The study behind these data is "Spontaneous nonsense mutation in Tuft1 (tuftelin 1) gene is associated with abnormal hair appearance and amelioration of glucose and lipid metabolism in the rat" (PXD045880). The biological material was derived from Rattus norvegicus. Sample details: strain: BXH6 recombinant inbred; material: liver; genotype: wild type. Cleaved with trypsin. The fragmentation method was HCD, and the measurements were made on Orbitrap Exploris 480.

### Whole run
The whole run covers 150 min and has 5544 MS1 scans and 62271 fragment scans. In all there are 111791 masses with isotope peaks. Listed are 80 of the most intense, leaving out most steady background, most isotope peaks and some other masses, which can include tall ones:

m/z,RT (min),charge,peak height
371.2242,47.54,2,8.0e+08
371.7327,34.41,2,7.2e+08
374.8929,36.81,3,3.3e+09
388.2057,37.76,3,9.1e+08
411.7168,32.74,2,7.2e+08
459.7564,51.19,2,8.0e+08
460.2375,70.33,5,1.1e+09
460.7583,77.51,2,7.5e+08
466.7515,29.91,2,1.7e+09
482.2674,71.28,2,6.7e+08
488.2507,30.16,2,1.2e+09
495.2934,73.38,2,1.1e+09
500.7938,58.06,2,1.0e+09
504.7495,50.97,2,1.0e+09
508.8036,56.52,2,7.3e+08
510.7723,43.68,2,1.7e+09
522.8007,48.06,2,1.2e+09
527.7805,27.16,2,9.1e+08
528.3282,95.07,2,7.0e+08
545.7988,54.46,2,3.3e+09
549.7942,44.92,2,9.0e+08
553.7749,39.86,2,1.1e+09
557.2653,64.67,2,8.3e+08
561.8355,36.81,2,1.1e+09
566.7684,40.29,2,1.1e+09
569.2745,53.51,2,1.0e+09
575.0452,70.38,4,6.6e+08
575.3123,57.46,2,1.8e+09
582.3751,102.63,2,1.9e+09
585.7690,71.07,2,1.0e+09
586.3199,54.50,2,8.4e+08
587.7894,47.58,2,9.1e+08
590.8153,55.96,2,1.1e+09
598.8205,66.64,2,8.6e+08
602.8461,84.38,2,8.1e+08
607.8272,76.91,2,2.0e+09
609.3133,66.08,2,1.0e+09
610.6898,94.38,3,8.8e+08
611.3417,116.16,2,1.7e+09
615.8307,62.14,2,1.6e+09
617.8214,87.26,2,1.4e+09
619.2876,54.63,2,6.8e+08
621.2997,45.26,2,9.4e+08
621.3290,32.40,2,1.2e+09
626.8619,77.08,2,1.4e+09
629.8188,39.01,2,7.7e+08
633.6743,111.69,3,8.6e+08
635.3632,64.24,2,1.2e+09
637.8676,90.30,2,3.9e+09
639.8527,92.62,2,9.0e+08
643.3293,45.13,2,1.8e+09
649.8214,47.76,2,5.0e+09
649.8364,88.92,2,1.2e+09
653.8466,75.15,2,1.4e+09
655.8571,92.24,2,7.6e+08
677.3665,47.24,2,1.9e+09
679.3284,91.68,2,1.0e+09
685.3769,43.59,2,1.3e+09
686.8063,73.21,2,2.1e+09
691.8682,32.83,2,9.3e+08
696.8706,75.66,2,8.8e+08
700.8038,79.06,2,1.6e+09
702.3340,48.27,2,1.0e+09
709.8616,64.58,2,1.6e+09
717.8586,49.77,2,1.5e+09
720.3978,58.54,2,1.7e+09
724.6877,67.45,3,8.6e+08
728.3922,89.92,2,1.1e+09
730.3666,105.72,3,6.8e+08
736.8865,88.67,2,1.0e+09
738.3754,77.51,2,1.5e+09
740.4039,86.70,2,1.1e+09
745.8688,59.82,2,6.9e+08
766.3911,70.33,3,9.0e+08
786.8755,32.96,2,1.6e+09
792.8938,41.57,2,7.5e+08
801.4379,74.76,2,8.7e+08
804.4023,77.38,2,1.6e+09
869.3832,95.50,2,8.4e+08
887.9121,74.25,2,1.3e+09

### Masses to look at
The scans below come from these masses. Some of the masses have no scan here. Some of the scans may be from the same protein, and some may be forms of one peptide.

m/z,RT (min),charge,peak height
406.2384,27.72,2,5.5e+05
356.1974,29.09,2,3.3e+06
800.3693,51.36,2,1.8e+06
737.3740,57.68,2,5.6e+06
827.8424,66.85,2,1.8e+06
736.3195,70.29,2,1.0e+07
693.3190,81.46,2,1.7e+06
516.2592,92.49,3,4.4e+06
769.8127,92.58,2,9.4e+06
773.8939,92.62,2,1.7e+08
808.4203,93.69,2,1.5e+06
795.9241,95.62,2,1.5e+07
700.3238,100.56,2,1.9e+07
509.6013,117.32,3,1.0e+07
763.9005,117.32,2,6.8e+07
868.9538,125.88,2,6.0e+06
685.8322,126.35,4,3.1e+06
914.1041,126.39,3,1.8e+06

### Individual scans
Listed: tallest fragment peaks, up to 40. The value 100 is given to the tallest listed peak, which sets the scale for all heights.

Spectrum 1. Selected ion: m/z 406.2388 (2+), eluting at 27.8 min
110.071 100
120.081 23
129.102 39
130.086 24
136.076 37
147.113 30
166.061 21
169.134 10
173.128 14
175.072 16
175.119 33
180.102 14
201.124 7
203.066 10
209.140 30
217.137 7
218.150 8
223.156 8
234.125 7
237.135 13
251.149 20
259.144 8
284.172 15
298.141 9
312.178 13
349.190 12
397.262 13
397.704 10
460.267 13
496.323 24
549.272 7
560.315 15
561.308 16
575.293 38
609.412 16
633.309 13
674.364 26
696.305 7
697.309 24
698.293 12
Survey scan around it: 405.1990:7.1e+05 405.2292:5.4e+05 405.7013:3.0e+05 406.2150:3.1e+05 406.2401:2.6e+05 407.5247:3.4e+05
Peak labels: Imm-H at 110.071; y1-H2O at 129.102; y1-NH3 at 130.086; y1 at 147.113; a2 at 175.072; b2 at 203.066; y2 at 284.172; b3-H2O at 298.141; y4 at 496.323; y5 at 609.412
Suggested sequence: DSLVLHK (confidence 99%)
Source protein: Ribosomal RNA processing 1 (Rrp1, Q5M9F3)

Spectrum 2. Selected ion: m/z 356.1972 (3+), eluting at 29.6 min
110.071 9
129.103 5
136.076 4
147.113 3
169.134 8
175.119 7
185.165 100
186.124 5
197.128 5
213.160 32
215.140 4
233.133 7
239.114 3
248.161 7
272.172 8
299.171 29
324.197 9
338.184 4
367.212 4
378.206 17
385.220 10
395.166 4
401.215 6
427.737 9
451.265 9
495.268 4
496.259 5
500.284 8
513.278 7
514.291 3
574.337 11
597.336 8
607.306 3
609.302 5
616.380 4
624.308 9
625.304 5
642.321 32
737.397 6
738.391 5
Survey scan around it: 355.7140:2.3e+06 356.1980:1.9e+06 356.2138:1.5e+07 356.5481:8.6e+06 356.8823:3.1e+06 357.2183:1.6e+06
Peak labels: Imm-H at 110.071; y1 at 175.119; b3-H2O at 367.212; b6^2+ at 378.206; b3 at 385.220; b4-H2O at 495.268; b4 at 513.278; b5-H2O at 624.308; b5 at 642.321; b6-H2O at 737.397
Suggested sequence: RIDQELHR (confidence 85%)
Source protein: Nesprin-2 (Syne2, A0A8I5ZNW6)

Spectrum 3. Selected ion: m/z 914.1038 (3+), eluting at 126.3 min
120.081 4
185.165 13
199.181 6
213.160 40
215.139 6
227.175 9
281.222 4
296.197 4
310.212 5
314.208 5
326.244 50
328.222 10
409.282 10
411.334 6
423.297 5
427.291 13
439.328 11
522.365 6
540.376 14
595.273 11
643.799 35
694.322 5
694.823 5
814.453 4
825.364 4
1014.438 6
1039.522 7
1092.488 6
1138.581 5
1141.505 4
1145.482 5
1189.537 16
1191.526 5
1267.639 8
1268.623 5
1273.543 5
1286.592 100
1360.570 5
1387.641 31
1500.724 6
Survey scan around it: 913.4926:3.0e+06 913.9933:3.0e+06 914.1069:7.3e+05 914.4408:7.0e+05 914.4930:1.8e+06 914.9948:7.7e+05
Peak labels: Imm-F at 120.081; y9 at 1014.438; b10 at 1039.522; b11 at 1138.581; y10 at 1145.482; b12 at 1267.639; y12 at 1273.543; y13 at 1360.570
Suggested sequence: FEALAAHDALVELSGAMNTTAC[Methylthio]SLMK (confidence 90%)
Source protein: Fumarate hydratase, mitochondrial (Fh, P14408)

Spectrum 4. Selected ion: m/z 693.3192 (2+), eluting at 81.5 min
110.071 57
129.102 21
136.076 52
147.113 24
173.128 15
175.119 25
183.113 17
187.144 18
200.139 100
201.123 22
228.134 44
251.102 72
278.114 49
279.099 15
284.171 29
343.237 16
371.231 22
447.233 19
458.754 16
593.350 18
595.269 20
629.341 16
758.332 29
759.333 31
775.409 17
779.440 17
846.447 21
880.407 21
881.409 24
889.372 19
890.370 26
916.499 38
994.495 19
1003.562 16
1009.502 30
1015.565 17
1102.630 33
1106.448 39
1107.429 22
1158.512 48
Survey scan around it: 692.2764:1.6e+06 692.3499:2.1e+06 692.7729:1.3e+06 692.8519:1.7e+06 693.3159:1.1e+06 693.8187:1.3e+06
Peak labels: y1-H2O at 129.102; Imm-Y at 136.076; y1 at 147.113; a2 at 200.139; b2 at 228.134; y3 at 447.233; y6 at 775.409; y7 at 846.447; y8 at 1009.502; y9 at 1158.512
Suggested sequence: NLC[Methylthio]YANTINWK (confidence 99%)
Source protein: Receptor protein-tyrosine kinase (Egfr, A0ABK0LZB0)

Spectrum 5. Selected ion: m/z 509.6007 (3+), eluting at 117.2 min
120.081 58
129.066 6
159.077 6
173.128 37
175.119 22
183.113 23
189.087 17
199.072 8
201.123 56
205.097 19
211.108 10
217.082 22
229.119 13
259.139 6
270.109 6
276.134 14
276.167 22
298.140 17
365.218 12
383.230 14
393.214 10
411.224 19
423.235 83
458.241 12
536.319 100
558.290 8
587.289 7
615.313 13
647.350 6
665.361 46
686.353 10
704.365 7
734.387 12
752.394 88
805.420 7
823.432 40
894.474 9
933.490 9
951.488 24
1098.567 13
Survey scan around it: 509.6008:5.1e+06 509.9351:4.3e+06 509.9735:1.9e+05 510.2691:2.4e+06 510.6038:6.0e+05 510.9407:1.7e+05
Peak labels: Imm-F at 120.081; internal GA at 129.066; internal AS at 159.077; y1 at 175.119; internal SE-CO at 189.087; internal SE-H2O at 199.072; a2 at 201.123; internal FG at 205.097; b2-H2O at 211.108; internal SE at 217.082; b2 at 229.119; y2-NH3 at 259.139; internal FGA at 276.134; y2 at 276.167; b3-H2O at 298.140; b4-H2O at 411.224; y3 at 423.235; y4 at 536.319; b5-H2O at 558.290; b6-H2O at 615.313; y5-H2O at 647.350; y5 at 665.361; b7-H2O at 686.353; b7 at 704.365; y6-H2O at 734.387; y6 at 752.394; y7-H2O at 805.420; y7 at 823.432; y8 at 894.474; y9-H2O at 933.490; y9 at 951.488; y10 at 1098.567
Suggested sequence: EVSIFGAASELFTR (confidence 99%)
Source protein: Hydroxymethylglutaryl-CoA lyase, mitochondrial (Hmgcl, P97519)

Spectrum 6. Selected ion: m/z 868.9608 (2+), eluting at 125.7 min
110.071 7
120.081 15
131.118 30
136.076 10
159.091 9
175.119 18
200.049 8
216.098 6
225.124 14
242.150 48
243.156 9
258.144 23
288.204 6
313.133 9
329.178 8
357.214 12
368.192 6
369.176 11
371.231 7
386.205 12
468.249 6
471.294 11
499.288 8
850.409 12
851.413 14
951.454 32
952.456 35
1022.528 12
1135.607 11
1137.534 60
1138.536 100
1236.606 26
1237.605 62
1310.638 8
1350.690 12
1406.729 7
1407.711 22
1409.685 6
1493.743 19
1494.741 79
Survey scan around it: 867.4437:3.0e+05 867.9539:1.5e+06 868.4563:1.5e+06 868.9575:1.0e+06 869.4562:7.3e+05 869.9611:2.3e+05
Peak labels: Imm-F at 120.081; Imm-W at 159.091; y1 at 175.119; b3 at 242.150; y9 at 1022.528; y10 at 1135.607
Suggested sequence: LGASSWLNSFLELSGR (confidence 90%)
Source protein: Hormone-sensitive lipase (Lipe, P15304)
Probable co-eluting peptide: LQSGLVWTNC[Methylthio]WLIR [z=2] - y2 at 288.204; b4 at 386.205; b5 at 499.288; y6 at 850.409; y7 at 951.454; y8 at 1137.534; y9 at 1236.606; y12 at 1493.743

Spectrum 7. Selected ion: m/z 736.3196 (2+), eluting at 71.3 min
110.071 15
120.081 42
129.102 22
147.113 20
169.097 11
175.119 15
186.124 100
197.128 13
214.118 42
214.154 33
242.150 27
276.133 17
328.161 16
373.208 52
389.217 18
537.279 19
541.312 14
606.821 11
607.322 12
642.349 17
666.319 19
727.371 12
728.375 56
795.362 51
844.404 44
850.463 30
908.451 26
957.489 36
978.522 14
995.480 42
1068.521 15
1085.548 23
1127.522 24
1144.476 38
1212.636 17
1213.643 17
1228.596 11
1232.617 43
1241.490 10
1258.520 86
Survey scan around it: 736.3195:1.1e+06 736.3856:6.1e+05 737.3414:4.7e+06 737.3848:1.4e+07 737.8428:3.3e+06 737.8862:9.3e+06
Peak labels: Imm-F at 120.081; y1 at 175.119; a2 at 186.124; b2 at 214.118; internal FQ at 276.133; b3 at 328.161; y4 at 537.279; y5 at 666.319; y6 at 795.362; y7 at 908.451; y8 at 995.480; y9 at 1144.476; y10-NH3 at 1241.490; y10 at 1258.520
Suggested sequence: NVNC[Methylthio]SIEESFQR (confidence 99%)
Source protein: Hydroxymethylglutaryl-CoA lyase, mitochondrial (Hmgcl, P97519)

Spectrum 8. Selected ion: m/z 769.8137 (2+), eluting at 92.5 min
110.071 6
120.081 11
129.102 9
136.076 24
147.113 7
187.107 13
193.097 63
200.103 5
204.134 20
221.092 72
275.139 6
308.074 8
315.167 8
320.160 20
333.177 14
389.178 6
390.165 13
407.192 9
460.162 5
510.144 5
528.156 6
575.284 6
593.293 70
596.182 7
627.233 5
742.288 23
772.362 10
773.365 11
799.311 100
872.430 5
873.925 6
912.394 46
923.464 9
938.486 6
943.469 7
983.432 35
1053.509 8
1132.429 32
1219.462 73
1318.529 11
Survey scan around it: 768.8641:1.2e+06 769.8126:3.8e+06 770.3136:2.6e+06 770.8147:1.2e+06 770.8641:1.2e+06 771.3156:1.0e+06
Peak labels: y1-H2O at 129.102; Imm-Y at 136.076; y1 at 147.113; y2-NH3 at 187.107; a2 at 193.097; y2 at 204.134; b2 at 221.092; internal SC[Methylthio]A at 308.074; y3-H2O at 315.167; b3 at 320.160; y3 at 333.177; b4-H2O at 389.178; internal PYE at 390.165; b4 at 407.192; y5-H2O at 575.284; y5 at 593.293; b6 at 627.233; y6 at 742.288; y7 at 799.311; y8 at 912.394; y9 at 983.432; y10 at 1132.429; y11 at 1219.462; y12 at 1318.529
Suggested sequence: GYVSC[Methylthio]ALGC[Methylthio]PYEGK (confidence 99%)
Source protein: Hydroxymethylglutaryl-CoA lyase, mitochondrial (Hmgcl, P97519)

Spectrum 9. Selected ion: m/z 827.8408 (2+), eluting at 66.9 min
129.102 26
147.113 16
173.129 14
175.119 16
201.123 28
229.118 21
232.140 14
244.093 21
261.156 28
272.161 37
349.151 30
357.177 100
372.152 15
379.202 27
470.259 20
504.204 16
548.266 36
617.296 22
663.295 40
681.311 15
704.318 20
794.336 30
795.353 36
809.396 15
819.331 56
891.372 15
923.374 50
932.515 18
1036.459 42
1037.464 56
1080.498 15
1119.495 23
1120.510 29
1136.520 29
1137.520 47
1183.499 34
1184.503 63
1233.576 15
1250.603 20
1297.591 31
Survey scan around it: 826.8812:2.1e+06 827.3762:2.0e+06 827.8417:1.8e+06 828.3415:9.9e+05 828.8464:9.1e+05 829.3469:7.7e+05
Peak labels: y1 at 175.119; y2 at 232.140; y7 at 794.336; p-NH3^2+ at 819.331; y8 at 891.372
Suggested sequence: REEC[Methylthio]SIPVC[Methylthio]GQEGR (confidence 90%)
Source protein: Prothrombin (F2, P18292)
Probable co-eluting peptide: IDQLM[Oxidation]IEMDGTENK [z=2] - y1 at 147.113; b2 at 229.118; y2 at 261.156; b3 at 357.177; b4 at 470.259; y5 at 548.266; b5 at 617.296; y6 at 663.295; y8 at 923.374; y9 at 1036.459; y10 at 1183.499

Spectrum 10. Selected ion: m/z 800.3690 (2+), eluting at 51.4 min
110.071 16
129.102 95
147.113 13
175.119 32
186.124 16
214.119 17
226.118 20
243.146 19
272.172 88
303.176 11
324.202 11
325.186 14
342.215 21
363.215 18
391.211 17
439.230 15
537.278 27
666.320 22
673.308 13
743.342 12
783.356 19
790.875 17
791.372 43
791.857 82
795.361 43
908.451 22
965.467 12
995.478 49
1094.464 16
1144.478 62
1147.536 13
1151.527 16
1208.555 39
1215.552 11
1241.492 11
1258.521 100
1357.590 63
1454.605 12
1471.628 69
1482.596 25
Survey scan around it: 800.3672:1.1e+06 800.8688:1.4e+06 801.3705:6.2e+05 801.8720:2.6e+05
Compared with scan 7, this peptide measures about 128.10 Da heavier. Recurring here: that scan's y1, y4, y5, y6, y7, y8, y9 and y10. Moved by the same mass: scan 7's b2 to 342.215 (b3 here).
Peak labels: y1 at 175.119; internal NV-CO at 186.124; internal NV at 214.119; b2-NH3 at 226.118; b2 at 243.146; y2 at 303.176; b3-H2O at 324.202; b3-NH3 at 325.186; b3 at 342.215; b4-NH3 at 439.230; y4 at 537.278; y5 at 666.320; p-NH3^2+ at 791.857; y6 at 795.361; y7 at 908.451; y8 at 995.478; y9 at 1144.478; y10-NH3 at 1241.492; y10 at 1258.521; y11 at 1357.590; y12-NH3 at 1454.605; y12 at 1471.628
Suggested sequence: KNVNC[Methylthio]SIEESFQR (confidence 99%)
Source protein: Hydroxymethylglutaryl-CoA lyase, mitochondrial (Hmgcl, P97519)

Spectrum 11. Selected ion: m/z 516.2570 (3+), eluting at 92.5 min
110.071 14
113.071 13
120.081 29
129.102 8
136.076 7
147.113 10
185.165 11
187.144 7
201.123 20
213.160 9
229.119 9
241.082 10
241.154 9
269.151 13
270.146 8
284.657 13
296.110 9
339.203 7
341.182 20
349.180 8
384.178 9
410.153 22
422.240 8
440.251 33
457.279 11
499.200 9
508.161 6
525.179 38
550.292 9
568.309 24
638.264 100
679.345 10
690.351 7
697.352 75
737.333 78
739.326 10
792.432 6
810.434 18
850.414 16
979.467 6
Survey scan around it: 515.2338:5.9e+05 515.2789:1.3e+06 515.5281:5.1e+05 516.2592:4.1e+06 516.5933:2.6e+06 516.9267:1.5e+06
Peak labels: y1-H2O at 129.102; y1 at 147.113; internal LV-CO at 185.165; internal LD-CO at 201.123; internal LV at 213.160; internal LD at 229.119; b3 at 270.146; y2 at 296.110; internal PAAV at 339.203; b4 at 341.182; y3 at 410.153; b5-H2O at 422.240; b5 at 440.251; y4 at 525.179; b6 at 568.309; y5 at 638.264; b7-H2O at 679.345; b7 at 697.352; y6 at 737.333; b8-H2O at 792.432; b8 at 810.434; y7 at 850.414; y8 at 979.467
Suggested sequence: TPAAVQELVLDNC[Methylthio]K (confidence 98%)
Source protein: Acidic leucine-rich nuclear phosphoprotein 32 family member B (Anp32b, Q9EST6)

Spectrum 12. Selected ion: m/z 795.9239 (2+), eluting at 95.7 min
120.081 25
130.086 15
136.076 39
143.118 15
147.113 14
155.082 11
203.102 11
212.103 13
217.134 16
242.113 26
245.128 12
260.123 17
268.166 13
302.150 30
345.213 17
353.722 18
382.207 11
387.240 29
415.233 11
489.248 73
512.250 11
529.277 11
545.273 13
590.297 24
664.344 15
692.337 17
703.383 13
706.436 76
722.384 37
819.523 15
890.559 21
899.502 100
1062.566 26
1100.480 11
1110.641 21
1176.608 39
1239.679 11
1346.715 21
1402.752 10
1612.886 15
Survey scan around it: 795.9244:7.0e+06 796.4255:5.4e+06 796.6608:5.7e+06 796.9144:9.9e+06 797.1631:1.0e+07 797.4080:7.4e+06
Peak labels: Imm-F at 120.081; y1-NH3 at 130.086; Imm-Y at 136.076; y1 at 147.113; internal PG at 155.082; internal PN at 212.103; a2 at 217.134; b2 at 245.128; internal PGI at 268.166; b3 at 302.150; internal PGIN at 382.207; a4 at 387.240; b4 at 415.233; y4 at 489.248; b5-NH3 at 512.250; b5 at 529.277; internal PGINY at 545.273; y5 at 590.297; a6 at 664.344; b6 at 692.337; y6 at 703.383; y13^2+ at 722.384; y8 at 899.502; y9 at 1062.566; y10 at 1176.608; y12 at 1346.715
Suggested sequence: FPGINYPVLTPNMK (confidence 99%)
Source protein: Hydroxymethylglutaryl-CoA lyase, mitochondrial (Hmgcl, P97519)

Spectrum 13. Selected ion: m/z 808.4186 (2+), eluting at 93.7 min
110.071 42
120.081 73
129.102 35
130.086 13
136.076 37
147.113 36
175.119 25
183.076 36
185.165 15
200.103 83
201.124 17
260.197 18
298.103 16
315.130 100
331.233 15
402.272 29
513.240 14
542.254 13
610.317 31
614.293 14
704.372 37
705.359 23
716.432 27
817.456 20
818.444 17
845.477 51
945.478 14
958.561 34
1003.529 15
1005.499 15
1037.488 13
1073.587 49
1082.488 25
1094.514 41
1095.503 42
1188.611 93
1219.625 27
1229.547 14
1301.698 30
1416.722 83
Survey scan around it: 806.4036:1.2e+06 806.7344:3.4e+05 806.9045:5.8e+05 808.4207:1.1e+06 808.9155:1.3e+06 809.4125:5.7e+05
Peak labels: y1-H2O at 129.102; y1-NH3 at 130.086; y1 at 147.113; b2-NH3 at 183.076; b2 at 200.103; internal TV at 201.124; y2 at 260.197; b3-NH3 at 298.103; b3 at 315.130; y3 at 331.233; y4 at 402.272; y7 at 716.432; y8 at 845.477; y9 at 958.561; y10 at 1073.587; y11 at 1188.611; y12 at 1301.698; y13 at 1416.722
Suggested sequence: AQDLDDLENTVAALK (confidence 99%)
Source protein: Leucine zipper transcription factor-like protein 1 (Lztfl1, Q562C6)

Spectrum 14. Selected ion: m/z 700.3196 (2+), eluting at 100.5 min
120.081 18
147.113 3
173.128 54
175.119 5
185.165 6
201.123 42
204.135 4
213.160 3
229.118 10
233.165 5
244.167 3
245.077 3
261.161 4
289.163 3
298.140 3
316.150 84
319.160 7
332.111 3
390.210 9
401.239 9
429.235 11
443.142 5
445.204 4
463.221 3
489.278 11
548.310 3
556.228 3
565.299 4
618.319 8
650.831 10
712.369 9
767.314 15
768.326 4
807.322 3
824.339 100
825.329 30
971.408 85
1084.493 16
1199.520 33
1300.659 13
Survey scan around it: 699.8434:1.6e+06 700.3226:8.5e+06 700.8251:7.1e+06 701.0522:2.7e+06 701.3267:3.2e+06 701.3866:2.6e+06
Peak labels: Imm-F at 120.081; a2 at 173.128; y1 at 175.119; b2 at 201.123; internal LD at 229.118; internal LF-CO at 233.165; internal LF at 261.161; y2 at 289.163; b3-H2O at 298.140; b3 at 316.150; y3 at 390.210; a4 at 401.239; b4 at 429.235; y4 at 489.278; y5 at 618.319; y6 at 767.314; y7 at 824.339; y8 at 971.408; y9 at 1084.493; y10 at 1199.520
Suggested sequence: SLDLFGC[Methylthio]EVTNR (confidence 99%)
Source protein: Acidic leucine-rich nuclear phosphoprotein 32 family member B (Anp32b, Q9EST6)

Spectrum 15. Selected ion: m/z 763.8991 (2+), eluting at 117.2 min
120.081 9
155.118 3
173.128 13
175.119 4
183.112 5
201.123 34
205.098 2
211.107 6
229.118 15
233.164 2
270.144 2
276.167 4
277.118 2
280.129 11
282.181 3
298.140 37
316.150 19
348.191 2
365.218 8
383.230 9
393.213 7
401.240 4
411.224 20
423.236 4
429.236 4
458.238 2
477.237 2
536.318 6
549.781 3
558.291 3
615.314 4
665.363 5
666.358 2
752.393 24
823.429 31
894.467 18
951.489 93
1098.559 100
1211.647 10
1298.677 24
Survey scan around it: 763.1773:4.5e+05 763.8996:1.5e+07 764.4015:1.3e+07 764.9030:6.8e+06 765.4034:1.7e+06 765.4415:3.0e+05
The same neutral mass as scan 5, in a different charge state and at about the same time. Shared peaks include that scan's y3, y4, y5, y6, y7, y8, y9 and y10.
Peak labels: Imm-F at 120.081; y1 at 175.119; a2 at 201.123; internal FG at 205.098; b2-H2O at 211.107; b2 at 229.118; y2 at 276.167; b3-H2O at 298.140; b3 at 316.150; internal SIF at 348.191; a4 at 401.240; b4-H2O at 411.224; y3 at 423.236; b4 at 429.236; internal SELF at 477.237; y4 at 536.318; y10^2+ at 549.781; b5-H2O at 558.291; b6-H2O at 615.314; y5 at 665.363; y6 at 752.393; y7 at 823.429; y8 at 894.467; y9 at 951.489; y10 at 1098.559; y11 at 1211.647; y12 at 1298.677
Suggested sequence: EVSIFGAASELFTR (confidence 99%)
Source protein: Hydroxymethylglutaryl-CoA lyase, mitochondrial (Hmgcl, P97519)

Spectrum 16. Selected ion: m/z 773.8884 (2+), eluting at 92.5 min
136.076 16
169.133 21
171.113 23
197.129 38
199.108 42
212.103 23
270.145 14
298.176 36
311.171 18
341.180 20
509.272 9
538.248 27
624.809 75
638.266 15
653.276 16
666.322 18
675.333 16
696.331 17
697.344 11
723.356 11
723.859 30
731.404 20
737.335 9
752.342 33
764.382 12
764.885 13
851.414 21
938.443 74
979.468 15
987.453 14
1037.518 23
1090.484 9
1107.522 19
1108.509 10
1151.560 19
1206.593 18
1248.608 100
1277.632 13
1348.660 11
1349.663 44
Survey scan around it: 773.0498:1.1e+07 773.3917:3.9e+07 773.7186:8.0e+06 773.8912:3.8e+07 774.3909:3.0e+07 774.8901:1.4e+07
The same neutral mass as scan 11, at another charge and at about the same time. The peaks in common include scan 11's b3, b4, b7, y5, y6 and y8.
Peak labels: a2 at 171.113; b2 at 199.108; b3 at 270.145; b4 at 341.180; y5 at 638.266; y12-NH3^2+ at 666.322; b7 at 697.344; y13^2+ at 723.356; y6 at 737.335; p-H2O^2+ at 764.885; y8 at 979.468; y9-NH3 at 1090.484; y9 at 1107.522; y10 at 1206.593; y11 at 1277.632; y12 at 1348.660
Suggested sequence: TPAAVQELVLDNC[Methylthio]K (confidence 99%)
Source protein: Acidic leucine-rich nuclear phosphoprotein 32 family member B (Anp32b, Q9EST6)
Probable co-eluting peptide: VPTPNVSVVDLTC[Methylthio]R [z=2] - b2 at 197.129; b3 at 298.176; b5 at 509.272; y4 at 538.248; y5 at 653.276; y6 at 752.342; y7 at 851.414; y8 at 938.443; y9 at 1037.518; y10 at 1151.560; y11 at 1248.608; y12 at 1349.663

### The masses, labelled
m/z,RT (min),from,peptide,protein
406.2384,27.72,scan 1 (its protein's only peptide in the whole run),DSLVLHK,Rrp1 (rests on one peptide)
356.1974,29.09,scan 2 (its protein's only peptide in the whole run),RIDQELHR,Syne2 (rests on one peptide)
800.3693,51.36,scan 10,KNVNC[Methylthio]SIEESFQR,Hmgcl
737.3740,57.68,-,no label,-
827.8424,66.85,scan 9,REEC[Methylthio]SIPVC[Methylthio]GQEGR,F2
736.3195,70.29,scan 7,NVNC[Methylthio]SIEESFQR,Hmgcl
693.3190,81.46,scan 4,NLC[Methylthio]YANTINWK,Egfr
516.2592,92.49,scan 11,TPAAVQELVLDNC[Methylthio]K,Anp32b
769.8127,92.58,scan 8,GYVSC[Methylthio]ALGC[Methylthio]PYEGK,Hmgcl
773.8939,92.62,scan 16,TPAAVQELVLDNC[Methylthio]K,Anp32b
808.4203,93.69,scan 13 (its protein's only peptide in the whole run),AQDLDDLENTVAALK,Lztfl1 (rests on one peptide)
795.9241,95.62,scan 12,FPGINYPVLTPNMK,Hmgcl
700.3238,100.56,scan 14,SLDLFGC[Methylthio]EVTNR,Anp32b
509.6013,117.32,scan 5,EVSIFGAASELFTR,Hmgcl
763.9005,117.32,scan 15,EVSIFGAASELFTR,Hmgcl
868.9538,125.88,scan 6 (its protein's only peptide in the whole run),LGASSWLNSFLELSGR,Lipe (rests on one peptide)
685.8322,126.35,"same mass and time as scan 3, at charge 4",FEALAAHDALVELSGAMNTTAC[Methylthio]SLMK,Fh
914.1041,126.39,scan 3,FEALAAHDALVELSGAMNTTAC[Methylthio]SLMK,Fh

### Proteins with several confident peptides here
- Scans 5, 7, 8, 10, 12 and 15: 5 peptides of Hydroxymethylglutaryl-CoA lyase, mitochondrial (Hmgcl, P97519). These scans cover residues 98-111, 123-149 and 166-179 of its 325 residues.
- Scans 11, 14 and 16: 2 peptides of Acidic leucine-rich nuclear phosphoprotein 32 family member B (Anp32b, Q9EST6). These scans cover residues 15-28 and 117-128 of its 272 residues.